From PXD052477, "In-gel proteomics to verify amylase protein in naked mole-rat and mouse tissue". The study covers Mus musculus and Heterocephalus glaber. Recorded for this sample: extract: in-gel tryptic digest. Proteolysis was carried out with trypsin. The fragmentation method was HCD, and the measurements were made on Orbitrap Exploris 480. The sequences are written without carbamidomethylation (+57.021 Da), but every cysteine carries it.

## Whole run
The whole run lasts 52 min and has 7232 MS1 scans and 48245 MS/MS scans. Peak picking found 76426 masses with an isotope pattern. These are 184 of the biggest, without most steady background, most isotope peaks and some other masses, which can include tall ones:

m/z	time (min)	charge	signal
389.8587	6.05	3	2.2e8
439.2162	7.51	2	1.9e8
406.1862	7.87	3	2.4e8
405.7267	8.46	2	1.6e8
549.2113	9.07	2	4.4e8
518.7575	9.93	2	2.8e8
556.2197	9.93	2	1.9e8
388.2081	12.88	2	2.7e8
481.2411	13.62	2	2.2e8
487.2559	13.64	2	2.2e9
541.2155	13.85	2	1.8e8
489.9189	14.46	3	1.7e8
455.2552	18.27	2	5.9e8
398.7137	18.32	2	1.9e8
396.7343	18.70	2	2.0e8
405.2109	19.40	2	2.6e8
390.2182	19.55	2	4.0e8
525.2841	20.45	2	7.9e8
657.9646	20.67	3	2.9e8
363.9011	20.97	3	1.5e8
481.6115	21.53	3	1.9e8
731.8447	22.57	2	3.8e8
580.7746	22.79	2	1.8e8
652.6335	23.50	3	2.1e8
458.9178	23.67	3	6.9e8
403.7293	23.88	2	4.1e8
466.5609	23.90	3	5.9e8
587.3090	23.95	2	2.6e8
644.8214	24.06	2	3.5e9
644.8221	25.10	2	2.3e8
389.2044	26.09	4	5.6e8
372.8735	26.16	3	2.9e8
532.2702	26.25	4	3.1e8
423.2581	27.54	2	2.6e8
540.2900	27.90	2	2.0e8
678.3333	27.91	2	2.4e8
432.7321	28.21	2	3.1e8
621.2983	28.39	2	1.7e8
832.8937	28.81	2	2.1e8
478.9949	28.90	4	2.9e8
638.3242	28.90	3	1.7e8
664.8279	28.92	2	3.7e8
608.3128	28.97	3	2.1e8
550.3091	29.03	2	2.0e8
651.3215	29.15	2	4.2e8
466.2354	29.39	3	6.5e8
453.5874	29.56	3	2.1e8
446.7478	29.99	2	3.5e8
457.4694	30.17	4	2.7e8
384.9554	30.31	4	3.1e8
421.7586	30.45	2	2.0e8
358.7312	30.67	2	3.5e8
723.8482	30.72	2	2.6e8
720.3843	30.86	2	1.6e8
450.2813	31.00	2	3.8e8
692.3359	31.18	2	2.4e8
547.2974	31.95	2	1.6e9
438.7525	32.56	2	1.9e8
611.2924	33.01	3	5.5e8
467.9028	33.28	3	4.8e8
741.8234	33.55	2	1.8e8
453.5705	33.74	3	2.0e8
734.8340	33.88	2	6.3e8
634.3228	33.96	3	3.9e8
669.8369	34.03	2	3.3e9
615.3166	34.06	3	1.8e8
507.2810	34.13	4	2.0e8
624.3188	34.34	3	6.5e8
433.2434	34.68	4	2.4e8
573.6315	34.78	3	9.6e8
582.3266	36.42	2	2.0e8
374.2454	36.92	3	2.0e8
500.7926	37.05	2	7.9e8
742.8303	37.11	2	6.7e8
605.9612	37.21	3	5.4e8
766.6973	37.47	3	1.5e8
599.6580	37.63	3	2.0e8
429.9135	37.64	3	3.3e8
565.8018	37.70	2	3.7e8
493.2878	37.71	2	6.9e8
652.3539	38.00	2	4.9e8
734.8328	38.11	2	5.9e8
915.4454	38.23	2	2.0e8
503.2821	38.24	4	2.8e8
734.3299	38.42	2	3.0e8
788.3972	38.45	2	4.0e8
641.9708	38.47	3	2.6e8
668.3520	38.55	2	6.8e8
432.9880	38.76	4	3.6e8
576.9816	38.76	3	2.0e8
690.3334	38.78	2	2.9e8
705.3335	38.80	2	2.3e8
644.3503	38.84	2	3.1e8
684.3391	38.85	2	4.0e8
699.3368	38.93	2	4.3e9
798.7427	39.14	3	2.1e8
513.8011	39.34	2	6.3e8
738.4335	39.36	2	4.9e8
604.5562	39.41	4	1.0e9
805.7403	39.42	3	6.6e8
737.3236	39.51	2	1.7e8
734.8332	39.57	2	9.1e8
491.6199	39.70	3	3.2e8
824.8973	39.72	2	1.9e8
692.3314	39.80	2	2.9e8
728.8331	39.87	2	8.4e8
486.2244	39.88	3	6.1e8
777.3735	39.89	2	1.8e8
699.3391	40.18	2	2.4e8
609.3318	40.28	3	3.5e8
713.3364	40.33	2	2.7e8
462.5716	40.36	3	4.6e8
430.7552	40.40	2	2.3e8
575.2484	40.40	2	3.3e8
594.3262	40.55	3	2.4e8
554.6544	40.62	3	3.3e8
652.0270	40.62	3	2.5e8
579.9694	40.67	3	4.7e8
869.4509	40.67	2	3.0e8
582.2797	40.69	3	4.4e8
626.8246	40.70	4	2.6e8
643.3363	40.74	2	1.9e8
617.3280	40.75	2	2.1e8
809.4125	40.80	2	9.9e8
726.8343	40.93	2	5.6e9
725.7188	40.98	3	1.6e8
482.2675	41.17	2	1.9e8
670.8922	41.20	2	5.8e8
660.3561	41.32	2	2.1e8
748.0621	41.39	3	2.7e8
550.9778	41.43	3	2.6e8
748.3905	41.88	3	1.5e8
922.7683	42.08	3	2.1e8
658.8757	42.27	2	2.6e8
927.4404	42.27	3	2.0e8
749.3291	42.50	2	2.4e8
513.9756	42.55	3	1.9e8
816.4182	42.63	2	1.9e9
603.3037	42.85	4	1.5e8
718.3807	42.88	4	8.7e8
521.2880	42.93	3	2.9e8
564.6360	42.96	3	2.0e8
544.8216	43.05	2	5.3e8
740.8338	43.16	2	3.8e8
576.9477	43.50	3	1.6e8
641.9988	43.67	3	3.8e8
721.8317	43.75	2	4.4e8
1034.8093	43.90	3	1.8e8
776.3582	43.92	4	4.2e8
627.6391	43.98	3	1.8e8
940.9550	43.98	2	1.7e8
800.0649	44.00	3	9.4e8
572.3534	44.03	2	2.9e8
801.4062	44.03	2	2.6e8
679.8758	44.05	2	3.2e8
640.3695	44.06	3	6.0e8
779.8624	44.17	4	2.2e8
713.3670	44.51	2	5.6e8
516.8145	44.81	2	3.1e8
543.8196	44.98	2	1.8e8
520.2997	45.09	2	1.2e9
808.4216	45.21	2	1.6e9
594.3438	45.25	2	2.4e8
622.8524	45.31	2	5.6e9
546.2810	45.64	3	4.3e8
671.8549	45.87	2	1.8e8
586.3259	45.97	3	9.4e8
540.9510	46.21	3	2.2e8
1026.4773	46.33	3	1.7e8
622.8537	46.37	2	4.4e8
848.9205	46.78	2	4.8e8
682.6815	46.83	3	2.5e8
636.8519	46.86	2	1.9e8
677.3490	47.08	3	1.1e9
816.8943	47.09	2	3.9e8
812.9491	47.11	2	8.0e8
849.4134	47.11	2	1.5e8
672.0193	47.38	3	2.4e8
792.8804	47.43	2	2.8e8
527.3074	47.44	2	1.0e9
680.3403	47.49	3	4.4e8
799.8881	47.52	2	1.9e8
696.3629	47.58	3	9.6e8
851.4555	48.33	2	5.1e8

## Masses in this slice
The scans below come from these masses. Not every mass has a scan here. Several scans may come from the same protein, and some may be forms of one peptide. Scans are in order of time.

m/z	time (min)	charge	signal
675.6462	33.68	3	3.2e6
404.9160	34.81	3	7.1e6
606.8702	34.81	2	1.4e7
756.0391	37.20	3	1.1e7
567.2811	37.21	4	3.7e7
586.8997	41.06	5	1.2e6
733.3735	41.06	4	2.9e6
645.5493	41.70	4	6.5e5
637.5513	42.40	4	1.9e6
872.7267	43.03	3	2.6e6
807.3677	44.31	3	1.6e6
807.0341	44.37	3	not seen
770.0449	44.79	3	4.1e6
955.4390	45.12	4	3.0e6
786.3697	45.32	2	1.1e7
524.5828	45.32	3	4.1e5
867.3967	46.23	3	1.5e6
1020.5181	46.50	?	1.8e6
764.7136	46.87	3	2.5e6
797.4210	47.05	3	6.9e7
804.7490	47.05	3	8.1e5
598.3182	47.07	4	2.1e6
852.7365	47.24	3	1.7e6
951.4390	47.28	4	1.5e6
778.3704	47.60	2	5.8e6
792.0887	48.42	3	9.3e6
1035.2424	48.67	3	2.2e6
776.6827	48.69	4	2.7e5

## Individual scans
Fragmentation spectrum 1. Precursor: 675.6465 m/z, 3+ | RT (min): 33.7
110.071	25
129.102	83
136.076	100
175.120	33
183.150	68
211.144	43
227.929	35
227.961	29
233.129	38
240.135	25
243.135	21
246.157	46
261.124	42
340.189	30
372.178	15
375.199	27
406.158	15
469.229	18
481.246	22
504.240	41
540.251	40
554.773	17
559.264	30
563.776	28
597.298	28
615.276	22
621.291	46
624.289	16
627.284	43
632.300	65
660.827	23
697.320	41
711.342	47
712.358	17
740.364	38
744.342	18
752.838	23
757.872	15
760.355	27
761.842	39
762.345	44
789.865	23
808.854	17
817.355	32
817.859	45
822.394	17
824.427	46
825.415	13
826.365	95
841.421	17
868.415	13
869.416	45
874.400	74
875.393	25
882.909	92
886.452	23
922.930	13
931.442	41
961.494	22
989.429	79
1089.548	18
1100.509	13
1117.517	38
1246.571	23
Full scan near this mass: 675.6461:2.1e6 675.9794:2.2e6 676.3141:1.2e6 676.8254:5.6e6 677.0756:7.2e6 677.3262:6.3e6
Identified fragments: y1 = 175.120, y2 = 246.157, y3 = 375.199, y4 = 504.240, y6 = 760.355, y7 = 874.400, y8 = 989.429, y9 = 1117.517, y9²⁺ = 559.264, y10 = 1246.571, y12²⁺ = 761.842, y13²⁺ = 826.365, y14²⁺ = 882.909, y15²⁺ = 931.442, y15³⁺ = 621.291, b2 = 261.124, b5 = 632.300, b11²⁺ = 697.320, y5-NH3 = 615.276, y9-NH3 = 1100.509, y13-NH3²⁺ = 817.859, y15-NH3²⁺ = 922.930, b10-H2O²⁺ = 624.289, b12-NH3²⁺ = 752.838, b13-NH3²⁺ = 817.355, a2 = 233.129, internal PL-CO = 183.150, internal PL = 211.144, internal LE = 243.135, internal PLE = 340.189, internal LEE = 372.178, internal EEF = 406.158, internal PLEE = 469.229, imm(Y) = 136.076, y12²⁺+i = 762.345
Potential peptides:
#1 YPLEEFEKDNQQEEAR (99%)

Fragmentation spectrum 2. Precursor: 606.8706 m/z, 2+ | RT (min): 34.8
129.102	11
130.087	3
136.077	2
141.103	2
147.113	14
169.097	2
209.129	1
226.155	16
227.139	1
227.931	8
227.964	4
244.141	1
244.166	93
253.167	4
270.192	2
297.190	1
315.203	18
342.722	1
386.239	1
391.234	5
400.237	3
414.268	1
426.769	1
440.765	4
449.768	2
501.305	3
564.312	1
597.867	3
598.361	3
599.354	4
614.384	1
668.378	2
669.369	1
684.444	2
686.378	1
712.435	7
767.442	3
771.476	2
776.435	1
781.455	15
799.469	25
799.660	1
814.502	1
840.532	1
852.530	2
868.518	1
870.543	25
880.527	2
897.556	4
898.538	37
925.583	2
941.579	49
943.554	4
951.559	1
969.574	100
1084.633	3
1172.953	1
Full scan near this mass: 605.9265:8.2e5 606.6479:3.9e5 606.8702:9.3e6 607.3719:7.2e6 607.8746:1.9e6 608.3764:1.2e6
Identified fragments: y1 = 147.113, y2 = 244.166, y3 = 315.203, y4 = 414.268, y5 = 501.305, y6 = 614.384, y8 = 814.502, y9 = 943.554, b2 = 270.192, b5 = 599.354, b6 = 712.435, b7 = 799.469, b7²⁺ = 400.237, b8 = 898.538, b8²⁺ = 449.768, b9 = 969.574, y1-H2O = 129.102, y1-NH3 = 130.087, y2-H2O = 226.155, y2-NH3 = 227.139, y3-H2O = 297.190, b2-NH3 = 253.167, b7-H2O = 781.455, b7-H2O²⁺ = 391.234, b8-H2O = 880.527, b8-H2O²⁺ = 440.765, b9-H2O = 951.559, a6 = 684.444, a7 = 771.476, a8 = 870.543, a9 = 941.579, prec-H2O²⁺ = 597.867, prec-NH3²⁺ = 598.361, internal AP-CO = 141.103, internal AP = 169.097
Potential peptides:
#1 LRESLLSVAPK (99%)

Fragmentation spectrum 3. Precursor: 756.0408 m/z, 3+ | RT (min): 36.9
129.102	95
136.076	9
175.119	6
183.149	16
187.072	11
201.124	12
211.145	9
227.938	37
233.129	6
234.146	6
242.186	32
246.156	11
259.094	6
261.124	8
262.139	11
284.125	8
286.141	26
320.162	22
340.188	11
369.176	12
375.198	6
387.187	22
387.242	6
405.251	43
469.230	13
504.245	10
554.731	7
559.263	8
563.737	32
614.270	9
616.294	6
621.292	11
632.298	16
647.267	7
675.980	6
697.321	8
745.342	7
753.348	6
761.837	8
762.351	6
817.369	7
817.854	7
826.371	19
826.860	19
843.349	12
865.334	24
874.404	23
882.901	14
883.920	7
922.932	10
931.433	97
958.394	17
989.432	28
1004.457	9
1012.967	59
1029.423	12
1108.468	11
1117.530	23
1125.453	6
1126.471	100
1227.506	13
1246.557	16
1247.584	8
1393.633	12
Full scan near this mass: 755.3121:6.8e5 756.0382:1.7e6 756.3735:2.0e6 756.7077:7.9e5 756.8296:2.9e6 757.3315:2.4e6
Against scan 1, this peptide measures about 241.18 Da heavier. The peaks in common include that scan's y9, y9²⁺, y10, y12²⁺, y13²⁺, y14²⁺, y15²⁺ and y15³⁺.
Identified fragments: y1 = 175.119, y2 = 246.156, y3 = 375.198, y4 = 504.245, y5 = 632.298, y7 = 874.404, y8 = 989.432, y9 = 1117.530, y9²⁺ = 559.263, y10 = 1246.557, y11 = 1393.633, y11²⁺ = 697.321, y12²⁺ = 761.837, y13²⁺ = 826.371, y14²⁺ = 882.901, y15²⁺ = 931.433, y15³⁺ = 621.292, y16²⁺ = 1012.967, b2 = 242.186, b3 = 405.251, y13-H2O²⁺ = 817.369, y13-NH3²⁺ = 817.854, y15-NH3²⁺ = 922.932, y16-NH3²⁺ = 1004.457, b3-H2O = 387.242, internal PL-CO = 183.149, internal PL = 211.145, internal YP-CO = 233.129, internal EE = 259.094, internal YP = 261.124, internal PLE = 340.188, internal PLEE = 469.230, internal PLEEFE = 745.342, imm(Y) = 136.076
Potential peptides:
#1 LKYPLEEFEKDNQQEEAR (99%)

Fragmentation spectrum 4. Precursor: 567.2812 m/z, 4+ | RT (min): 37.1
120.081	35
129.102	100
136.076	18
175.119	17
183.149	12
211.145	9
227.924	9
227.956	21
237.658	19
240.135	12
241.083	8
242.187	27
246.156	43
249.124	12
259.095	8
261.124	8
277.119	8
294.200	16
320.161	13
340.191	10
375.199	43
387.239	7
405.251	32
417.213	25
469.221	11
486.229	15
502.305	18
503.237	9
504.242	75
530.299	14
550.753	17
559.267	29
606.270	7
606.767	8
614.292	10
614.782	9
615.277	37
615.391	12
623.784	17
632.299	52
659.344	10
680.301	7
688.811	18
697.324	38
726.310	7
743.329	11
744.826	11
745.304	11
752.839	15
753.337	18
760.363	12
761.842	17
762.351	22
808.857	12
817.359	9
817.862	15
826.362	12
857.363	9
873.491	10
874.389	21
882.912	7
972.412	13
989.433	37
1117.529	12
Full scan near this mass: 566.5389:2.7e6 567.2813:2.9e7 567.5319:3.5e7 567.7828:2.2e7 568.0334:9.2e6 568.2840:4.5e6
Same neutral mass as scan 3, at another charge and at about the same time. Recurring here: scan 3's y5, y8, y9, y9²⁺, y11²⁺, y12²⁺, y13²⁺ and y14²⁺.
Identified fragments: y1 = 175.119, y2 = 246.156, y3 = 375.199, y4 = 504.242, y5 = 632.299, y6 = 760.363, y8 = 989.433, y9 = 1117.529, y9²⁺ = 559.267, y10²⁺ = 623.784, y11²⁺ = 697.324, y12²⁺ = 761.842, y13²⁺ = 826.362, y14²⁺ = 882.912, b2 = 242.187, b3 = 405.251, b4 = 502.305, b5 = 615.391, y4-H2O = 486.229, y5-H2O = 614.292, y5-NH3 = 615.277, y6-NH3 = 743.329, y8-NH3 = 972.412, y9-NH3²⁺ = 550.753, y10-H2O²⁺ = 614.782, y11-NH3²⁺ = 688.811, y12-H2O²⁺ = 752.839, y12-NH3²⁺ = 753.337, y13-H2O²⁺ = 817.359, y13-NH3²⁺ = 817.862, b3-H2O = 387.239, internal PL-CO = 183.149, internal PL = 211.145, internal EE-H2O = 241.083, internal EF-CO = 249.124, internal EE = 259.095, internal YP = 261.124, internal EF = 277.119, imm(F) = 120.081, imm(Y) = 136.076
Potential peptides:
#1 LKYPLEEFEKDNQQEEAR (99%)

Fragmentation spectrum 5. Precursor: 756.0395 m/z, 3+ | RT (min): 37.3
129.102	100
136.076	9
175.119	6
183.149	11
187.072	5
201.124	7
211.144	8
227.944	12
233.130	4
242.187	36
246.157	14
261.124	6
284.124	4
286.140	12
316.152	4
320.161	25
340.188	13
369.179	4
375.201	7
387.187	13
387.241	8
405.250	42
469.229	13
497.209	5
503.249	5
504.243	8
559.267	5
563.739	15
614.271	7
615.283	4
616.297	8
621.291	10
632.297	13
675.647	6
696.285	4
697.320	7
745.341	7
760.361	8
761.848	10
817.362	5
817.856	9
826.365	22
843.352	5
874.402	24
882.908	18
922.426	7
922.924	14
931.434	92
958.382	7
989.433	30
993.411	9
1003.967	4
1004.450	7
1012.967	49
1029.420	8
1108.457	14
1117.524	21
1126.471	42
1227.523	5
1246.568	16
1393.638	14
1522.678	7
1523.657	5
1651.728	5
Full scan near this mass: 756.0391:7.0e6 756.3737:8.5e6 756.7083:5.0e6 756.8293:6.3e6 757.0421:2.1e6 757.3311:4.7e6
The same neutral mass as scan 4, in a different charge state and at about the same time. Recurring here: scan 4's y6, y8, y9, y9²⁺, y11²⁺, y12²⁺, y13²⁺ and y14²⁺.
Identified fragments: y1 = 175.119, y2 = 246.157, y3 = 375.201, y4 = 504.243, y5 = 632.297, y6 = 760.361, y7 = 874.402, y8 = 989.433, y9 = 1117.524, y9²⁺ = 559.267, y10 = 1246.568, y11 = 1393.638, y11²⁺ = 697.320, y12 = 1522.678, y12²⁺ = 761.848, y13 = 1651.728, y13²⁺ = 826.365, y14²⁺ = 882.908, y15²⁺ = 931.434, y15³⁺ = 621.291, y16²⁺ = 1012.967, y16³⁺ = 675.647, b2 = 242.187, b3 = 405.250, y13-H2O²⁺ = 817.362, y13-NH3²⁺ = 817.856, y15-H2O²⁺ = 922.426, y15-NH3²⁺ = 922.924, y16-H2O²⁺ = 1003.967, y16-NH3²⁺ = 1004.450, b3-H2O = 387.241, internal PL-CO = 183.149, internal PL = 211.144, internal YP-CO = 233.130, internal YP = 261.124, internal PLE = 340.188, internal PLEE = 469.229, internal YPLE = 503.249, internal PLEEF = 616.297, internal PLEEFE = 745.341, imm(Y) = 136.076
Potential peptides:
#1 LKYPLEEFEKDNQQEEAR (99%)

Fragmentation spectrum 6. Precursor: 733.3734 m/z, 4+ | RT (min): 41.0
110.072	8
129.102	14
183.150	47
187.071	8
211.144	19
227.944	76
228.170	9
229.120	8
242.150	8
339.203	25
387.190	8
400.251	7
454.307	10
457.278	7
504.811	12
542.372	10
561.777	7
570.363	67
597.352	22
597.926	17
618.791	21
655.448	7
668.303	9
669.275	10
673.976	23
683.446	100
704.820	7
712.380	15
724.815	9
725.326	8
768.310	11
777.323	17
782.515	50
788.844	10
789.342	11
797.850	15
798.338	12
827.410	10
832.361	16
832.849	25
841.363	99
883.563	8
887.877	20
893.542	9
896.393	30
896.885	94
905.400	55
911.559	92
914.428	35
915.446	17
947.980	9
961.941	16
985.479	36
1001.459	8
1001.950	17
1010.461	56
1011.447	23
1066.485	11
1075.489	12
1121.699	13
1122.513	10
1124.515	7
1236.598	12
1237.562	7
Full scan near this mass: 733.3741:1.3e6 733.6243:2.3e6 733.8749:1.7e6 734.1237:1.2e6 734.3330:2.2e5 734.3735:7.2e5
Identified fragments: y4 = 597.352, y5 = 712.380, y6 = 827.410, y7 = 914.428, y8 = 985.479, y9 = 1122.513, y9²⁺ = 561.777, y10 = 1236.598, y10²⁺ = 618.791, y12²⁺ = 704.820, y14²⁺ = 797.850, y15²⁺ = 841.363, y16²⁺ = 905.400, y17²⁺ = 961.941, y18²⁺ = 1010.461, y18³⁺ = 673.976, y20²⁺ = 1124.515, b4 = 400.251, b5 = 457.278, b6 = 570.363, b7 = 683.446, b8 = 782.515, b9 = 911.559, b10²⁺ = 504.811, b11 = 1121.699, y1-H2O = 129.102, y13-NH3²⁺ = 724.815, y14-H2O²⁺ = 788.844, y14-NH3²⁺ = 789.342, y15-H2O²⁺ = 832.361, y15-NH3²⁺ = 832.849, y16-H2O²⁺ = 896.393, y16-NH3²⁺ = 896.885, y18-H2O²⁺ = 1001.459, y18-NH3²⁺ = 1001.950, y19-NH3²⁺ = 1066.485, b9-H2O = 893.542, a7 = 655.448, a9 = 883.563, internal PI-CO = 183.150, internal EG = 187.071, internal PI = 211.144, internal VE = 229.120, internal IQ = 242.150, internal PIQ = 339.203, imm(H) = 110.072
Potential peptides:
#1 KTVAGIIVEPIQSEGGDNHASDDFFRK (99%)

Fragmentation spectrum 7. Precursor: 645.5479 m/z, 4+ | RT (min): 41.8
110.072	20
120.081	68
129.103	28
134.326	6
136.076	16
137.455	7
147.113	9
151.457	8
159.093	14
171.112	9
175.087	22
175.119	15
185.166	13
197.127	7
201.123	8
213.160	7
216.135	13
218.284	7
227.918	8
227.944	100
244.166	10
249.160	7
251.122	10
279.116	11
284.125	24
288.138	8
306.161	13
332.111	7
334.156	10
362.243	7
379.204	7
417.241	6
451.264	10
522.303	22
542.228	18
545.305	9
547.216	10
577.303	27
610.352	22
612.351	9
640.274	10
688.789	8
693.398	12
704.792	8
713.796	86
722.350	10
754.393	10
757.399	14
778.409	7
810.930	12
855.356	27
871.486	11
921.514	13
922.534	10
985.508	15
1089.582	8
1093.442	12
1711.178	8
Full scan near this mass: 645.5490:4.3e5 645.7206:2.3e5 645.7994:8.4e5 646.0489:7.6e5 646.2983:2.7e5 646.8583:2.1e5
Identified fragments: y1 = 147.113, y3 = 362.243, y5 = 610.352, y6 = 757.399, y6²⁺ = 379.204, y8 = 985.508, y10²⁺ = 577.303, b2 = 334.156, b8²⁺ = 542.228, b11²⁺ = 713.796, b14²⁺ = 855.356, y1-H2O = 129.103, y6-CH4SO = 693.398, y8-CH4SO = 921.514, y10-CH4SO²⁺ = 545.305, b11-H2O²⁺ = 704.792, a2 = 306.161, internal DPA = 284.125, imm(H) = 110.072, imm(F) = 120.081, imm(W) = 159.093
Potential peptides:
#1 FWAHEHW(+31.99)GLDDPADLM(+15.99)TFSKK (35%)

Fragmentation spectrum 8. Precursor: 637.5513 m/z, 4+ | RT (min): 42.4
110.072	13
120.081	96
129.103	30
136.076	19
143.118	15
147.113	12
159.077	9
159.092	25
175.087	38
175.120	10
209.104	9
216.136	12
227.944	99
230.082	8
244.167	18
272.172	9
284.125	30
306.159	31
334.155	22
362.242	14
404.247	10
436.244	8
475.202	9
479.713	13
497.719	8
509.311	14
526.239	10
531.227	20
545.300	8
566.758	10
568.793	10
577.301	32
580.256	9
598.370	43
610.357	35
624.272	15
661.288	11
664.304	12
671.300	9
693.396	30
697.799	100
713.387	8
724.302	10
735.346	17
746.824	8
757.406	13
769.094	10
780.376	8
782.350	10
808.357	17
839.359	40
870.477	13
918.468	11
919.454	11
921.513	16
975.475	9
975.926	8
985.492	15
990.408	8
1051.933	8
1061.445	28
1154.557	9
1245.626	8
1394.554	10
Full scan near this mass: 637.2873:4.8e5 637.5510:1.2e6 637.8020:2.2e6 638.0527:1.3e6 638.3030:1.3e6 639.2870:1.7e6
Identified fragments: y1 = 147.113, y3 = 362.242, y4 = 509.311, y5 = 610.357, y7 = 870.477, y8 = 985.492, y10²⁺ = 577.301, b2 = 334.155, b5 = 671.300, b6 = 808.357, b7²⁺ = 497.719, b8²⁺ = 526.239, b11²⁺ = 697.799, b14²⁺ = 839.359, y1-H2O = 129.103, y6-CH4SO = 693.396, y10-CH4SO²⁺ = 545.300, y10-NH3²⁺ = 568.793, a2 = 306.159, internal AH = 209.104, internal SK = 216.136, internal DPA = 284.125, internal AHEH = 475.202, imm(H) = 110.072, imm(F) = 120.081, imm(W) = 159.092
Potential peptides:
#1 FWAHEHWGLDDPADLM(+15.99)TFSKK (99%)

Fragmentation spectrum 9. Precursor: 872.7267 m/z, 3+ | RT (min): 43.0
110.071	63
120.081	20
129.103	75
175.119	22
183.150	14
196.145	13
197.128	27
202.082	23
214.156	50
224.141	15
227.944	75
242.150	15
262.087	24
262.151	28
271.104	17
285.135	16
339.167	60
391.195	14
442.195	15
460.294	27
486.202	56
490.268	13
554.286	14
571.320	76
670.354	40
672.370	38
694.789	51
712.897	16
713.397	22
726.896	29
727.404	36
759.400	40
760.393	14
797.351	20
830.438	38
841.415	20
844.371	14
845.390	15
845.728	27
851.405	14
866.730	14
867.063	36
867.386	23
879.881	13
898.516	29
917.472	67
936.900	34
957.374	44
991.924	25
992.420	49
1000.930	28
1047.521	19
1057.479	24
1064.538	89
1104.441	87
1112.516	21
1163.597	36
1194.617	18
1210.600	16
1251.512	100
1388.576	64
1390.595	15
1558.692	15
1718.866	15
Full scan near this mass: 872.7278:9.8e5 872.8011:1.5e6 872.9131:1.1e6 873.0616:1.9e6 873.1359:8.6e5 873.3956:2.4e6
Identified fragments: y1 = 175.119, y2 = 262.151, y3 = 391.195, y6 = 797.351, y7 = 957.374, y8 = 1104.441, y9 = 1251.512, y10 = 1388.576, y10²⁺ = 694.789, y12 = 1558.692, y13²⁺ = 844.371, y14²⁺ = 879.881, y15²⁺ = 936.900, y16²⁺ = 1000.930, y17²⁺ = 1057.479, b2 = 242.150, y16-H2O²⁺ = 991.924, y16-NH3²⁺ = 992.420, b2-H2O = 224.141, b3-NH3 = 339.167, b4-NH3 = 486.202, b10-NH3 = 1112.516, b11-H2O = 1210.600, a2 = 214.156, prec-H2O³⁺ = 866.730, internal NM(+15.99) = 262.087, internal HF = 285.135, imm(H) = 110.071, imm(F) = 120.081, prec-H2O³⁺+i = 867.063
Potential peptides:
#1 QLNM(+15.99)IQNAEAVHFFCNYEESR (99%)
Probable co-eluting peptide: KVTSVVFHPSQELVFSASPDATIR/3 at m/z 872.46, with y6 = 672.370, y7 = 759.400, y8 = 830.438, b8 = 898.516, y9 = 917.472, y10 = 1064.538

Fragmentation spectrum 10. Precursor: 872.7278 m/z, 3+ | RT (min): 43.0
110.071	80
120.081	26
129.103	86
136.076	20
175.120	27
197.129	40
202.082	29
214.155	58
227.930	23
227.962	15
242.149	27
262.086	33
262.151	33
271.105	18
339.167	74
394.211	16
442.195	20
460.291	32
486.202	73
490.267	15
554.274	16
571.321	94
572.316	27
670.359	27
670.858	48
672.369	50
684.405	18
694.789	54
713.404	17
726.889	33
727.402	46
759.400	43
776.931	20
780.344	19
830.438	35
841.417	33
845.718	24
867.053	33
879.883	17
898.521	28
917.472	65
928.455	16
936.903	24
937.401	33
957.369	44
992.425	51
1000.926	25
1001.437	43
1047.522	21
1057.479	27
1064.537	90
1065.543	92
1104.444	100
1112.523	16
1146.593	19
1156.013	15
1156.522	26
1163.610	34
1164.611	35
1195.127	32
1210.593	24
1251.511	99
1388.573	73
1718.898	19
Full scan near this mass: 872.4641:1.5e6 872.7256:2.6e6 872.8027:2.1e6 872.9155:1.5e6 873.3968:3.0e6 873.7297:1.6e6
Same precursor as scan 9 and at about the same time. Shared peaks include that scan's y8, y9, y10, y10²⁺, y14²⁺, y15²⁺, y16²⁺ and y17²⁺.
Identified fragments: y1 = 175.120, y2 = 262.151, y7 = 957.369, y8 = 1104.444, y9 = 1251.511, y10 = 1388.573, y10²⁺ = 694.789, y14²⁺ = 879.883, y15²⁺ = 936.903, y16²⁺ = 1000.926, y17²⁺ = 1057.479, b2 = 242.149, y16-NH3²⁺ = 992.425, b3-NH3 = 339.167, b4-NH3 = 486.202, b11-H2O = 1210.593, a2 = 214.155, prec-NH3³⁺ = 867.053, internal NM(+15.99) = 262.086, imm(H) = 110.071, imm(F) = 120.081, imm(Y) = 136.076, y15²⁺+i = 937.401
Potential peptides:
#1 QLNM(+15.99)IQNAEAVHFFCNYEESR (99%)
Probable co-eluting peptide: KVTSVVFHPSQELVFSASPDATIR/3 at m/z 872.46, with y4 = 460.291, y6 = 672.369, y7 = 759.400, y8 = 830.438, b8 = 898.521, y9 = 917.472, y10 = 1064.537, y11 = 1163.610

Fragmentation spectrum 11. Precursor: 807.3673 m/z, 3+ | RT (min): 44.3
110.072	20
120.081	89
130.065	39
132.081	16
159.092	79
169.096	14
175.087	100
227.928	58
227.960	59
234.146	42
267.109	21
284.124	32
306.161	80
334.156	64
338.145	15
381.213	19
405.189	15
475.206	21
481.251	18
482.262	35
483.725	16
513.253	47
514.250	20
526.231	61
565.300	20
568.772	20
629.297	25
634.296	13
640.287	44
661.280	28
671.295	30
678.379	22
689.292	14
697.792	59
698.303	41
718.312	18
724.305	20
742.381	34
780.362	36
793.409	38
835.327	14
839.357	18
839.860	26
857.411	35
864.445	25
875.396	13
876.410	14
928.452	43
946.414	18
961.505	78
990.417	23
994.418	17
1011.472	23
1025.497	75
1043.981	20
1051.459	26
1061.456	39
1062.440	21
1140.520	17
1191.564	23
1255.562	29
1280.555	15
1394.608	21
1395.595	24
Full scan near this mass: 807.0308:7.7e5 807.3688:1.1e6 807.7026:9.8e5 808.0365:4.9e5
Identified fragments: y2 = 234.146, y3 = 381.213, y4 = 482.262, y5 = 629.297, y6 = 742.381, y7 = 857.411, y8 = 928.452, y9 = 1025.497, y9²⁺ = 513.253, y10 = 1140.520, y11 = 1255.562, b2 = 334.156, b3 = 405.189, b5 = 671.295, b8 = 1051.459, b8²⁺ = 526.231, b10²⁺ = 640.287, b11 = 1394.608, b11²⁺ = 697.792, b14²⁺ = 839.357, y5-CH4SO = 565.300, y6-CH4SO = 678.379, y7-CH4SO = 793.409, y8-CH4SO = 864.445, y9-CH4SO = 961.505, y9-CH4SO²⁺ = 481.251, a2 = 306.161, internal PA = 169.096, internal HE = 267.109, internal DPA = 284.124, internal AHE = 338.145, internal AHEH = 475.206, imm(H) = 110.072, imm(F) = 120.081, imm(W) = 159.092, b14²⁺+i = 839.860
Potential peptides:
#1 FWAHEHWGLDDPADLM(+15.99)TFSK via the M+1 peak (99%)

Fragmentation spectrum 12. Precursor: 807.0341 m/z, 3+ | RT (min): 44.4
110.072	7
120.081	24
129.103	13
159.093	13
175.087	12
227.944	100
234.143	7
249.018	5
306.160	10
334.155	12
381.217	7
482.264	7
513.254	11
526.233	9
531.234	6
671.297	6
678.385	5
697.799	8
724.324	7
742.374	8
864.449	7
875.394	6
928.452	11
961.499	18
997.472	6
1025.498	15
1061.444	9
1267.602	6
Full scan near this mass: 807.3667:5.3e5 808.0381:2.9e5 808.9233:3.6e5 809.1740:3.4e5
Relative to scan 8, the neutral mass is about 128.10 Da lighter. Shared peaks include scan 8's b2, b5, b8²⁺ and b11²⁺. Moved by the same mass, divided by the ion's charge: scan 8's y3 to 234.143 (y2 here), y4 to 381.217 (y3 here), y5 to 482.264 (y4 here), y7 to 742.374 (y6 here), y10²⁺ to 513.254 (y9²⁺ here).
Identified fragments: y2 = 234.143, y3 = 381.217, y4 = 482.264, y6 = 742.374, y8 = 928.452, y9 = 1025.498, y9²⁺ = 513.254, b2 = 334.155, b5 = 671.297, b8²⁺ = 526.233, b11²⁺ = 697.799, y1-H2O = 129.103, y6-CH4SO = 678.385, y8-CH4SO = 864.449, y9-CH4SO = 961.499, a2 = 306.160, imm(H) = 110.072, imm(F) = 120.081, imm(W) = 159.093
Potential peptides:
#1 FWAHEHWGLDDPADLM(+15.99)TFSK (90%)

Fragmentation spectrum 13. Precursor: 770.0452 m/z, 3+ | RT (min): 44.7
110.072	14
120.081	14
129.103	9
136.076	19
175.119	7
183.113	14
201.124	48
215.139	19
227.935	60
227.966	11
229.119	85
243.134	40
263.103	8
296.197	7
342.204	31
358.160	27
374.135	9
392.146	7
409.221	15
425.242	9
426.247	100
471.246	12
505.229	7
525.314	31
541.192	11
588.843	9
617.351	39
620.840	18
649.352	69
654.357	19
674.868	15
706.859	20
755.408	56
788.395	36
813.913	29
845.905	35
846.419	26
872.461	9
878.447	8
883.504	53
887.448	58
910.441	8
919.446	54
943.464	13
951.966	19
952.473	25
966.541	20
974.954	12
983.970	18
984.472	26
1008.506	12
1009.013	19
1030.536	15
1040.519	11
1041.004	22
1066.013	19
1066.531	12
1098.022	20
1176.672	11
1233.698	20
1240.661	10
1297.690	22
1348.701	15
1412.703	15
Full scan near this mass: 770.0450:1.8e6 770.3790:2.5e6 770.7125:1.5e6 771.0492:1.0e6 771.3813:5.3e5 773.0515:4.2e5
Identified fragments: y1 = 175.119, y4 = 426.247, y5 = 525.314, y6 = 654.357, y7 = 755.408, y8 = 883.504, y9 = 1030.536, y11 = 1240.661, y11²⁺ = 620.840, y12 = 1297.690, y12²⁺ = 649.352, y13 = 1412.703, y13²⁺ = 706.859, y14²⁺ = 788.395, y15²⁺ = 845.905, y16²⁺ = 919.446, y17²⁺ = 983.970, y18²⁺ = 1040.519, y19²⁺ = 1098.022, b2 = 229.119, b3 = 342.204, b4 = 471.246, y4-NH3 = 409.221, y9-CH4SO = 966.541, y11-CH4SO = 1176.672, y11-CH4SO²⁺ = 588.843, y12-CH4SO = 1233.698, y12-CH4SO²⁺ = 617.351, y13-CH4SO²⁺ = 674.868, y15-CH4SO²⁺ = 813.913, y16-CH4SO²⁺ = 887.448, y16-H2O²⁺ = 910.441, y17-CH4SO²⁺ = 951.966, y17-H2O²⁺ = 974.954, y18-CH4SO²⁺ = 1008.506, a2 = 201.124, internal LE-CO = 215.139, internal LE = 243.134, internal FD = 263.103, internal DLE = 358.160, internal EFD-H2O = 374.135, internal EFD = 392.146, internal DLEF = 505.229, internal FDYD = 541.192, imm(F) = 120.081, imm(Y) = 136.076, y17-CH4SO²⁺+i = 952.473, y17²⁺+i = 984.472, y18-CH4SO²⁺+i = 1009.013
Potential peptides:
#1 IDLEFDYDGPLM(+15.99)KTEVPGPR (99%)

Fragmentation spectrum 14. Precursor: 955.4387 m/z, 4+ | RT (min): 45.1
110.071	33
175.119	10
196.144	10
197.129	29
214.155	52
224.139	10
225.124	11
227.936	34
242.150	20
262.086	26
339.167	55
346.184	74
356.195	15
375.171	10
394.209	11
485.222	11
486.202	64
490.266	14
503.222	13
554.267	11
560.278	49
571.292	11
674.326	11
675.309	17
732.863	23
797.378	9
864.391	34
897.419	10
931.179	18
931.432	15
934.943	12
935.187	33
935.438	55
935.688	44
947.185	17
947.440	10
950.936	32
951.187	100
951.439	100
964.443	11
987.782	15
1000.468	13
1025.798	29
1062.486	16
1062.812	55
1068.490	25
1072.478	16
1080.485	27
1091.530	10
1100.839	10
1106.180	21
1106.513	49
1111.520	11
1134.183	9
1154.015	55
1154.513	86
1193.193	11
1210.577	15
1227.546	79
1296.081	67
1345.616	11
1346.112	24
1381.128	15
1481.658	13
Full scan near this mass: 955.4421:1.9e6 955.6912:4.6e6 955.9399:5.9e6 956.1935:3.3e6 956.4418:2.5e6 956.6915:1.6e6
Against scan 10, this peptide measures about 1202.56 Da heavier. Recurring here: scan 10's b2 and y1. Moved by the same mass, divided by the ion's charge: that scan's y10²⁺ to 1296.081 (y21²⁺ here).
Identified fragments: y1 = 175.119, y3 = 346.184, y5 = 560.278, y6 = 675.309, y13²⁺ = 732.863, y14²⁺ = 797.378, y17²⁺ = 1000.468, y18²⁺ = 1080.485, y19²⁺ = 1154.015, y20²⁺ = 1227.546, y21²⁺ = 1296.081, y21³⁺ = 864.391, y22²⁺ = 1345.616, y22³⁺ = 897.419, y23²⁺ = 1381.128, y25³⁺ = 987.782, y26³⁺ = 1025.798, y27³⁺ = 1068.490, y28³⁺ = 1106.180, y30³⁺ = 1193.193, b2 = 242.150, b3 = 356.195, b4 = 503.222, y16-NH3²⁺ = 934.943, b2-H2O = 224.139, b2-NH3 = 225.124, b3-NH3 = 339.167, b4-H2O = 485.222, b4-NH3 = 486.202, b10-H2O = 1111.520, b11-H2O = 1210.577, b12-H2O²⁺ = 674.326, a2 = 214.155, prec-H2O⁴⁺ = 950.936, prec-NH3⁴⁺ = 951.187, internal NM(+15.99) = 262.086, internal LNM(+15.99) = 375.171, internal NYLV = 490.266, imm(H) = 110.071, prec-NH3⁴⁺+i = 951.439, y28³⁺+i = 1106.513, y19²⁺+i = 1154.513, y22²⁺+i = 1346.112
Potential peptides:
#1 QLNM(+15.99)IQNAEAVHFFCNYEESRGNYLVDVDGNR (99%)

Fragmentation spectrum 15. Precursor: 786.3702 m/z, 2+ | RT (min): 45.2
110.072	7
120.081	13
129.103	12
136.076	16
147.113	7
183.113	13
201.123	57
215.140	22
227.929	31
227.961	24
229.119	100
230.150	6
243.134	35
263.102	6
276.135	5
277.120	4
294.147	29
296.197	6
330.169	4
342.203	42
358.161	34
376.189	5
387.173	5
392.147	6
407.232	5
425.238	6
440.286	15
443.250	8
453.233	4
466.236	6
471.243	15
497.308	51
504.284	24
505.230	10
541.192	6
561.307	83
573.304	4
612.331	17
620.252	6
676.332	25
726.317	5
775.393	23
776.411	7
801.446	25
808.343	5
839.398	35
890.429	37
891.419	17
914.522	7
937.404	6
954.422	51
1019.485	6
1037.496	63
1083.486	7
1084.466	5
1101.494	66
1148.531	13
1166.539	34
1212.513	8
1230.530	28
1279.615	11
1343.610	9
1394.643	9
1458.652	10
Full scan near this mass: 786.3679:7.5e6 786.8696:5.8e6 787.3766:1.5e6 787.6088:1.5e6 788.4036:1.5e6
Against scan 13, this peptide measures about 736.39 Da lighter. The peaks in common include scan 13's b2, b3 and b4. Shifted by that mass: scan 13's y8 to 147.113 (y1 here), y9 to 294.147 (y2 here), y11 to 504.284 (y4 here), y12 to 561.307 (y5 here), y13 to 676.332 (y6 here).
Identified fragments: y1 = 147.113, y2 = 294.147, y3 = 407.232, y4 = 504.284, y5 = 561.307, y6 = 676.332, y7 = 839.398, y8 = 954.422, y9 = 1101.494, y10 = 1230.530, y11 = 1343.610, y12 = 1458.652, b2 = 229.119, b3 = 342.203, b4 = 471.243, y1-H2O = 129.103, y2-CH4SO = 230.150, y2-H2O = 276.135, y2-NH3 = 277.120, y4-CH4SO = 440.286, y5-CH4SO = 497.308, y6-CH4SO = 612.331, y7-CH4SO = 775.393, y8-CH4SO = 890.429, y8-NH3 = 937.404, y9-CH4SO = 1037.496, y9-H2O = 1083.486, y9-NH3 = 1084.466, y10-CH4SO = 1166.539, y10-H2O = 1212.513, y11-CH4SO = 1279.615, y12-CH4SO = 1394.643, b4-H2O = 453.233, a2 = 201.123, a4 = 443.250, internal LE-CO = 215.140, internal LE = 243.134, internal FD = 263.102, internal DLE = 358.161, internal EFD = 392.147, internal DLEF = 505.230, internal FDYD = 541.192, imm(F) = 120.081, imm(Y) = 136.076
Potential peptides:
#1 IDLEFDYDGPLM(+15.99)K (99%)

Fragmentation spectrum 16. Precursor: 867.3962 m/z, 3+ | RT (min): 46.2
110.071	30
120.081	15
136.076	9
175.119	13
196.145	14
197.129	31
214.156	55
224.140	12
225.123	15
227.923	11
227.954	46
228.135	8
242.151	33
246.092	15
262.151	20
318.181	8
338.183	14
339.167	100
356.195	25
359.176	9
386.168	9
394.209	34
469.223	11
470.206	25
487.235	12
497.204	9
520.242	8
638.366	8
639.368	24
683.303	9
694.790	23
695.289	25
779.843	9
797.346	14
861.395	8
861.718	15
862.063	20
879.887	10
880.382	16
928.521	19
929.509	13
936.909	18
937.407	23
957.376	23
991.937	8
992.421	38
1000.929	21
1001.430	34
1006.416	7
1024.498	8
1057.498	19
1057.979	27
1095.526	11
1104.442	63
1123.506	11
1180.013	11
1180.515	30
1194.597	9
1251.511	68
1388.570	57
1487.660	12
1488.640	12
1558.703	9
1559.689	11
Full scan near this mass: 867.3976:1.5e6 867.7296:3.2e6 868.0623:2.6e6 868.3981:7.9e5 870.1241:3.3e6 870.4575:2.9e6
Compared with scan 9, the neutral mass is about 15.99 Da lighter. Recurring here: scan 9's y7, y8, y9, y10, y10²⁺, y14²⁺, y15²⁺ and y16²⁺.
Identified fragments: y1 = 175.119, y2 = 262.151, y4 = 520.242, y5 = 683.303, y6 = 797.346, y7 = 957.376, y8 = 1104.442, y9 = 1251.511, y10 = 1388.570, y10²⁺ = 694.790, y11 = 1487.660, y12²⁺ = 779.843, y14²⁺ = 879.887, y15²⁺ = 936.909, y16²⁺ = 1000.929, y19²⁺ = 1180.013, b2 = 242.151, b3 = 356.195, b4 = 487.235, y16-H2O²⁺ = 991.937, y16-NH3²⁺ = 992.421, b2-H2O = 224.140, b2-NH3 = 225.123, b3-H2O = 338.183, b3-NH3 = 339.167, b4-H2O = 469.223, b4-NH3 = 470.206, b9-H2O = 1024.498, b10-H2O = 1095.526, b11-H2O = 1194.597, a2 = 214.156, prec-H2O³⁺ = 861.395, prec-NH3³⁺ = 861.718, internal LN = 228.135, internal NM = 246.092, internal LNM = 359.176, internal NAEA = 386.168, imm(H) = 110.071, imm(F) = 120.081, imm(Y) = 136.076, y10²⁺+i = 695.289, y14²⁺+i = 880.382, y15²⁺+i = 937.407, y16²⁺+i = 1001.430, y19²⁺+i = 1180.515
Potential peptides:
#1 QLNMIQNAEAVHFFCNYEESR (99%)

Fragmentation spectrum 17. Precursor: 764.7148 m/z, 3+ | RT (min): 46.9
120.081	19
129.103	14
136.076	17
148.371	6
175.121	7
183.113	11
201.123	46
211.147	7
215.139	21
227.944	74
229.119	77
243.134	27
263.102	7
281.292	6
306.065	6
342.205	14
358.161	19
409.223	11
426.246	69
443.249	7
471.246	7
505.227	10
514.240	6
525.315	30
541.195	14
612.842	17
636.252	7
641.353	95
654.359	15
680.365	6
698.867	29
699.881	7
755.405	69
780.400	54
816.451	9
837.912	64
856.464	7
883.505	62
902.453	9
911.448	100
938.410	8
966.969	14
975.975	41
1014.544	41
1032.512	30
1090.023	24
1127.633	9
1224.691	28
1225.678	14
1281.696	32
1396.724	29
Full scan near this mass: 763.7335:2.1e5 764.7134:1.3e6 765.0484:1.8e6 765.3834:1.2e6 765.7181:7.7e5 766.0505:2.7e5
Compared with scan 13, this peptide measures about 15.99 Da lighter. Shared peaks include that scan's b3, b4, y1, y4, y5, y6, y7 and y8. Moved by the same mass, divided by the ion's charge: scan 13's y9 to 1014.544, y11 to 1224.691, y11²⁺ to 612.842, y12 to 1281.696, y12²⁺ to 641.353.
Identified fragments: y1 = 175.121, y4 = 426.246, y5 = 525.315, y6 = 654.359, y7 = 755.405, y8 = 883.505, y9 = 1014.544, y10 = 1127.633, y11 = 1224.691, y11²⁺ = 612.842, y12 = 1281.696, y12²⁺ = 641.353, y13 = 1396.724, y13²⁺ = 698.867, y14²⁺ = 780.400, y15²⁺ = 837.912, y16²⁺ = 911.448, y17²⁺ = 975.975, y18²⁺ = 1032.512, y19²⁺ = 1090.023, b2 = 229.119, b3 = 342.205, b4 = 471.246, y4-NH3 = 409.223, y17-H2O²⁺ = 966.969, a2 = 201.123, a4 = 443.249, internal LE-CO = 215.139, internal LE = 243.134, internal FD = 263.102, internal DLE = 358.161, internal DLEF = 505.227, internal FDYD = 541.195, imm(F) = 120.081, imm(Y) = 136.076
Potential peptides:
#1 IDLEFDYDGPLMKTEVPGPR (99%)

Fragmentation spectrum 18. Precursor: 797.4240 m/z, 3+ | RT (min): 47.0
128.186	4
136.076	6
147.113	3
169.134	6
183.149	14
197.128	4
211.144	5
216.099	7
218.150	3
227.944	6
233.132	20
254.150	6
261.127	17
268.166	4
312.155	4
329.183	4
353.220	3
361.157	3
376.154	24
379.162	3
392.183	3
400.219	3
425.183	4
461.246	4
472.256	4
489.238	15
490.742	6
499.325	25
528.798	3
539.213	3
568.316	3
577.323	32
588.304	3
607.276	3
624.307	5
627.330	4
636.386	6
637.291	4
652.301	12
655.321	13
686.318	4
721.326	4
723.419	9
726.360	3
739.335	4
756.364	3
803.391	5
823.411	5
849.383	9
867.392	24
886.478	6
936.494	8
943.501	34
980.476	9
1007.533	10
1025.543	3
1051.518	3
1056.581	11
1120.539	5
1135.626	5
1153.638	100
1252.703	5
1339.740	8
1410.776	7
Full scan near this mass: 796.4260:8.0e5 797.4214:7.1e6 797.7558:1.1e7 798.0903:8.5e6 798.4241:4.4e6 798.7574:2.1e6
Identified fragments: y1 = 147.113, y2 = 218.150, y5 = 499.325, y6 = 636.386, y7 = 723.419, y8 = 886.478, y9 = 943.501, y9²⁺ = 472.256, y10 = 1056.581, y10²⁺ = 528.798, y11 = 1153.638, y11²⁺ = 577.323, y12 = 1252.703, y13 = 1339.740, y14 = 1410.776, b2 = 261.127, b3 = 376.154, b4 = 489.238, b5 = 652.301, b6 = 739.335, b7 = 867.392, b8 = 980.476, b9 = 1051.518, y11-H2O = 1135.626, y11-H2O²⁺ = 568.316, b2-CH4SO = 197.128, b3-CH4SO = 312.155, b5-CH4SO = 588.304, b6-H2O = 721.326, b7-CH4SO = 803.391, b7-H2O = 849.383, b10-H2O = 1120.539, a2 = 233.132, a4 = 461.246, a5 = 624.307, internal PI-CO = 183.149, internal PI = 211.144, internal SQ = 216.099, internal PIG = 268.166, internal SQI = 329.183, internal PALA = 353.220, internal YSQ = 379.162, internal DLY = 392.183, internal SQIA = 400.219, internal PIGYSH = 655.321, imm(Y) = 136.076
Potential peptides:
#1 M(+15.99)LDLYSQIASVPIGYSHPALAK (99%)

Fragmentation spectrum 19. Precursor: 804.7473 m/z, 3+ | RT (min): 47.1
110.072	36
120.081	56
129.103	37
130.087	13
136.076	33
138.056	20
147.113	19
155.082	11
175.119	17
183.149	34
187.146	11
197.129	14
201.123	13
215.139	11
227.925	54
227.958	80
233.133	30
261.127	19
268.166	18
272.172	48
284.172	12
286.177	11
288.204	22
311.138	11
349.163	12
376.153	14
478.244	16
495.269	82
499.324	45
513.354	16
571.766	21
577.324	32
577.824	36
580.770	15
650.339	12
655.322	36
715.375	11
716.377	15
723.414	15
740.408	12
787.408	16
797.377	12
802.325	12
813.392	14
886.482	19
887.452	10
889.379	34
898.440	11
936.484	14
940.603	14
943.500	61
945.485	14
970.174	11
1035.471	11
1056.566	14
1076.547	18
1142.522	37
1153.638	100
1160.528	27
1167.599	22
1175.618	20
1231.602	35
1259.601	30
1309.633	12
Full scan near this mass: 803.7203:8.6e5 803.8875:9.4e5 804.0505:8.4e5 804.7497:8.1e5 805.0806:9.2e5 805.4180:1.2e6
Identified fragments: y1 = 147.113, y5 = 499.324, y7 = 723.414, y8 = 886.482, y9 = 943.500, y11 = 1153.638, y11²⁺ = 577.324, y20²⁺ = 1076.547, b2 = 261.127, b7 = 889.379, b10 = 1160.528, b11 = 1259.601, y1-H2O = 129.103, y1-NH3 = 130.087, y2-NH3 = 201.123, b2-CH4SO = 197.129, b10-H2O = 1142.522, a2 = 233.133, a11 = 1231.602, internal PIG = 268.166, internal PIGYSH = 655.322, imm(H) = 110.072, imm(Y) = 136.076, y11²⁺+i = 577.824
Potential peptides:
#1 M(+15.99)LDLYSQIASVPIGYSHPALAK and a sodium ion in place of a proton (+21.982 Da), position not fixed by the fragments (40%)

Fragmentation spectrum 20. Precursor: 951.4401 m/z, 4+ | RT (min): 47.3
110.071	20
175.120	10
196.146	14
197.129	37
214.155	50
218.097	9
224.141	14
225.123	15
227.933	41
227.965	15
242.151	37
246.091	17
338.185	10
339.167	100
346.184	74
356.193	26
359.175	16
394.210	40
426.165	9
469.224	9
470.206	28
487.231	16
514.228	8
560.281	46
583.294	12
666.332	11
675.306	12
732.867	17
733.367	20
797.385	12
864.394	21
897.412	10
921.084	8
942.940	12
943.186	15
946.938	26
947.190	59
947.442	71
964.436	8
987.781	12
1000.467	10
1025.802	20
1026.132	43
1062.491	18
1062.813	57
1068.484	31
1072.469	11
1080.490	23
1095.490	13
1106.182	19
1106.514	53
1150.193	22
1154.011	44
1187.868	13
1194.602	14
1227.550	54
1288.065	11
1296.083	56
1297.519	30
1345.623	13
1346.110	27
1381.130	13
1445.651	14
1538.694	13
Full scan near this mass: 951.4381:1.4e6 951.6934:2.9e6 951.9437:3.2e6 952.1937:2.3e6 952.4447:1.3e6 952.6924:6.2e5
Relative to scan 14, this peptide measures about 15.99 Da lighter. The peaks in common include that scan's y21³⁺, y22²⁺, y22³⁺, y23²⁺, y25³⁺, y26³⁺, y27³⁺ and y28³⁺. Shifted by that mass, divided by the ion's charge: that scan's b4 to 487.231, y30³⁺ to 1187.868.
Identified fragments: y1 = 175.120, y3 = 346.184, y5 = 560.281, y6 = 675.306, y13²⁺ = 732.867, y14²⁺ = 797.385, y17²⁺ = 1000.467, y18²⁺ = 1080.490, y19²⁺ = 1154.011, y20²⁺ = 1227.550, y21²⁺ = 1296.083, y21³⁺ = 864.394, y22²⁺ = 1345.623, y22³⁺ = 897.412, y23²⁺ = 1381.130, y23³⁺ = 921.084, y24²⁺ = 1445.651, y25³⁺ = 987.781, y26³⁺ = 1025.802, y27³⁺ = 1068.484, y28³⁺ = 1106.182, y30³⁺ = 1187.868, b2 = 242.151, b3 = 356.193, b4 = 487.231, b2-H2O = 224.141, b2-NH3 = 225.123, b3-H2O = 338.185, b3-NH3 = 339.167, b4-H2O = 469.224, b4-NH3 = 470.206, b5-NH3 = 583.294, b11-H2O = 1194.602, b12-H2O²⁺ = 666.332, a2 = 214.155, prec-H2O⁴⁺ = 946.938, prec-NH3⁴⁺ = 947.190, internal NM-CO = 218.097, internal NM = 246.091, internal LNM = 359.175, imm(H) = 110.071, y13²⁺+i = 733.367, prec-NH3⁴⁺+i = 947.442, y26³⁺+i = 1026.132, y28³⁺+i = 1106.514
Potential peptides:
#1 QLNMIQNAEAVHFFCNYEESRGNYLVDVDGNR (99%)

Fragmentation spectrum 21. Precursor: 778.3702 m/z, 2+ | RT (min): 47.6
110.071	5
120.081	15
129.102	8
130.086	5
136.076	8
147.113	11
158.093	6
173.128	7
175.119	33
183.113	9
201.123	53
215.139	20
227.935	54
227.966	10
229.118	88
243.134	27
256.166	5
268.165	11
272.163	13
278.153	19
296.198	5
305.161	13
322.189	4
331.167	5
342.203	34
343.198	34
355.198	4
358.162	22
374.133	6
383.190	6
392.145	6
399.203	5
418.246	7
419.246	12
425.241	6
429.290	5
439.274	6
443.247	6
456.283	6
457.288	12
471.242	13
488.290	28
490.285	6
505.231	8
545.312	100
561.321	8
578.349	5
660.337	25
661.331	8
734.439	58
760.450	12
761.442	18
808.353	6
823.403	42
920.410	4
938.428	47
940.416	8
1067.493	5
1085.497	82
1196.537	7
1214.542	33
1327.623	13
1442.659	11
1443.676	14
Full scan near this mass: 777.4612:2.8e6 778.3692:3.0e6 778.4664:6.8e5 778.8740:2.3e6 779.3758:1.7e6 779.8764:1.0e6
Compared with scan 15, the neutral mass is about 16.00 Da lighter. Shared peaks include that scan's b2, b3, b4 and y1. Shifted by that mass: that scan's y2 to 278.153, y4 to 488.290, y5 to 545.312, y6 to 660.337, y7 to 823.403.
Identified fragments: y1 = 147.113, y2 = 278.153, y4 = 488.290, y5 = 545.312, y6 = 660.337, y7 = 823.403, y8 = 938.428, y9 = 1085.497, y10 = 1214.542, y11 = 1327.623, y12 = 1442.659, b2 = 229.118, b3 = 342.203, b4 = 471.242, y1-H2O = 129.102, y1-NH3 = 130.086, y8-H2O = 920.410, y9-H2O = 1067.493, y10-H2O = 1196.537, a2 = 201.123, a4 = 443.247, internal LE-CO = 215.139, internal LE = 243.134, internal GPL = 268.165, internal DLE = 358.162, internal EFD-H2O = 374.133, internal DGPL = 383.190, internal EFD = 392.145, internal GPLM = 399.203, internal DLEF = 505.231, imm(F) = 120.081, imm(Y) = 136.076
Potential peptides:
#1 IDLEFDYDGPLMK (99%)

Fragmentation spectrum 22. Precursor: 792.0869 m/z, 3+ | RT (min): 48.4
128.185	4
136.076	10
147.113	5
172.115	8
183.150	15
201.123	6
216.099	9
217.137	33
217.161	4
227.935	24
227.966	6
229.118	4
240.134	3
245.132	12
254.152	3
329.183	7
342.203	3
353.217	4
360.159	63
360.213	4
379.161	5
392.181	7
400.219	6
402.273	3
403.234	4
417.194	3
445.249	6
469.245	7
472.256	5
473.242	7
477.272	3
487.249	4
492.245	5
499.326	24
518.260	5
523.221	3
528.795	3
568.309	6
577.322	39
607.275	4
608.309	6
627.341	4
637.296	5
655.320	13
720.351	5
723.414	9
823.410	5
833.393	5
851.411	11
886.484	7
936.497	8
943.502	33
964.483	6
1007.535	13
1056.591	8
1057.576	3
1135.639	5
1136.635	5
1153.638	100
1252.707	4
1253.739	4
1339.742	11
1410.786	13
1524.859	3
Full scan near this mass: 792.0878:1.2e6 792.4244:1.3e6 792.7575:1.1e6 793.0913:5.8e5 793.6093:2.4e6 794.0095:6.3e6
Compared with scan 18, this peptide measures about 16.01 Da lighter. Recurring here: scan 18's y9²⁺, y10, y10²⁺, y11, y11²⁺, y12, y13 and y14. Moved by the same mass: scan 18's b8 to 964.483.
Identified fragments: y1 = 147.113, y4 = 402.273, y5 = 499.326, y7 = 723.414, y8 = 886.484, y9 = 943.502, y9²⁺ = 472.256, y10 = 1056.591, y10²⁺ = 528.795, y11 = 1153.638, y11²⁺ = 577.322, y12 = 1252.707, y13 = 1339.742, y14 = 1410.786, b2 = 245.132, b3 = 360.159, b4 = 473.242, b8 = 964.483, y2-NH3 = 201.123, y11-H2O = 1135.639, b7-H2O = 833.393, a2 = 217.137, a4 = 445.249, internal SQ = 216.099, internal LD = 229.118, internal SQI = 329.183, internal LDL = 342.203, internal PALA = 353.217, internal YSQ = 379.161, internal DLY = 392.181, internal SQIA = 400.219, internal LYSQ = 492.245, internal PIGYS = 518.260, internal PIGYSH = 655.320, imm(Y) = 136.076, y11-H2O+i = 1136.635
Potential peptides:
#1 MLDLYSQIASVPIGYSHPALAK (99%)

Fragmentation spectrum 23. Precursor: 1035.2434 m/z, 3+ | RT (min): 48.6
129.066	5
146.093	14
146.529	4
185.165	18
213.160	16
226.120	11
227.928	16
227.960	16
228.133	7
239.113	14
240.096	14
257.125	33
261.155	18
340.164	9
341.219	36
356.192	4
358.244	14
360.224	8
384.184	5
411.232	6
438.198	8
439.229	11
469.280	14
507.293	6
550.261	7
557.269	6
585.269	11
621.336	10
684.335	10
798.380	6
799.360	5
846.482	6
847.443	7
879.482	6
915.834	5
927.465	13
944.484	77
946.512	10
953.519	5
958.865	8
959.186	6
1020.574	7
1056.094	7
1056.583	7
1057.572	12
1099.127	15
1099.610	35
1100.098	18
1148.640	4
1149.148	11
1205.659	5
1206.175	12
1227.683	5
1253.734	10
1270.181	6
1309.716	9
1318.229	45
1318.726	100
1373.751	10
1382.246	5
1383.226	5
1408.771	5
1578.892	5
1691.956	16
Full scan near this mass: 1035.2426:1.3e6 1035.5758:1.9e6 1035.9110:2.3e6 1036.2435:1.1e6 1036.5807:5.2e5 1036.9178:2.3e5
Identified fragments: y2 = 261.155, y3 = 360.224, y4 = 507.293, y5 = 621.336, y7 = 847.443, y8 = 944.484, y9 = 1057.572, y11 = 1227.683, y20²⁺ = 1099.127, y21²⁺ = 1148.640, y22²⁺ = 1205.659, y24²⁺ = 1318.229, y25²⁺ = 1382.246, b2 = 213.160, b3 = 341.219, b4 = 469.280, y8-NH3 = 927.465, y24-NH3²⁺ = 1309.716, y25-NH3²⁺ = 1373.751, a2 = 185.165, internal PQN = 340.164, internal VQQ = 356.192, internal PPEN = 438.198, internal PQNV = 439.229, internal PPENF = 585.269, internal PPENFV = 684.335, y21²⁺+i = 1149.148, y24²⁺+i = 1318.726
Potential peptides:
#1 LVQQPQNVSAFINRPALGILPPENFVNK (99%)

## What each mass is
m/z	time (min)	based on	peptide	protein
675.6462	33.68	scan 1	YPLEEFEKDNQQEEAR	Abat
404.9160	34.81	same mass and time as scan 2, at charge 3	LRESLLSVAPK	Abat
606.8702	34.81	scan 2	LRESLLSVAPK	Abat
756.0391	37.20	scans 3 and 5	LKYPLEEFEKDNQQEEAR	Abat
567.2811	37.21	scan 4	LKYPLEEFEKDNQQEEAR	Abat
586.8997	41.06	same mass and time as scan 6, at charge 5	KTVAGIIVEPIQSEGGDNHASDDFFRK	Abat
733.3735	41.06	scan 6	KTVAGIIVEPIQSEGGDNHASDDFFRK	Abat
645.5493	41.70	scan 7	FWAHEHW(+31.99)GLDDPADLM(+15.99)TFSKK (only a guess)	Abat, if the peptide is right
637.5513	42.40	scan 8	FWAHEHWGLDDPADLM(+15.99)TFSKK	Abat
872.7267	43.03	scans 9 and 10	QLNM(+15.99)IQNAEAVHFFCNYEESR	Abat
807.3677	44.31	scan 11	FWAHEHWGLDDPADLM(+15.99)TFSK via the M+1 peak	Abat
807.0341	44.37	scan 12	FWAHEHWGLDDPADLM(+15.99)TFSK	Abat
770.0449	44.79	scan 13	IDLEFDYDGPLM(+15.99)KTEVPGPR	Abat
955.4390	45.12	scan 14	QLNM(+15.99)IQNAEAVHFFCNYEESRGNYLVDVDGNR	Abat
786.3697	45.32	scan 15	IDLEFDYDGPLM(+15.99)K	Abat
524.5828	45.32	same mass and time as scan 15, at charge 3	IDLEFDYDGPLM(+15.99)K	Abat
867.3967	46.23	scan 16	QLNMIQNAEAVHFFCNYEESR	Abat
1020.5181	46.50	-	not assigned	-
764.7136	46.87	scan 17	IDLEFDYDGPLMKTEVPGPR	Abat
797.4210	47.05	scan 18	M(+15.99)LDLYSQIASVPIGYSHPALAK	Abat
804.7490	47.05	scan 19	M(+15.99)LDLYSQIASVPIGYSHPALAK + a sodium ion in place of a proton (+21.982 Da) (site open) (only a guess)	Abat, if the peptide is right
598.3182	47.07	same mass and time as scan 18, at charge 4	M(+15.99)LDLYSQIASVPIGYSHPALAK	Abat
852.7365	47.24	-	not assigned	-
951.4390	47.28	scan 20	QLNMIQNAEAVHFFCNYEESRGNYLVDVDGNR	Abat
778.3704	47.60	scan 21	IDLEFDYDGPLMK	Abat
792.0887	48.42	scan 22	MLDLYSQIASVPIGYSHPALAK	Abat
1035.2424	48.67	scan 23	LVQQPQNVSAFINRPALGILPPENFVNK	Abat
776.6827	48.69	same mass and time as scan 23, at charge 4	LVQQPQNVSAFINRPALGILPPENFVNK	Abat

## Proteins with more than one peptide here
- Scans 1, 2, 3, 4, 5, 6, 8, 9, 10, 11, 12, 13, 14, 15, 16, 17, 18, 20, 21, 22 and 23: 12 peptides of 4-aminobutyrate aminotransferase, mitochondrial (Abat, A0AAX6Q3Y9, Heterocephalus glaber). These scans cover residues 35-54, 61-153, 251-268, 285-311 and 338-358 of its 500 residues. Scans 7 and 19 may belong here too.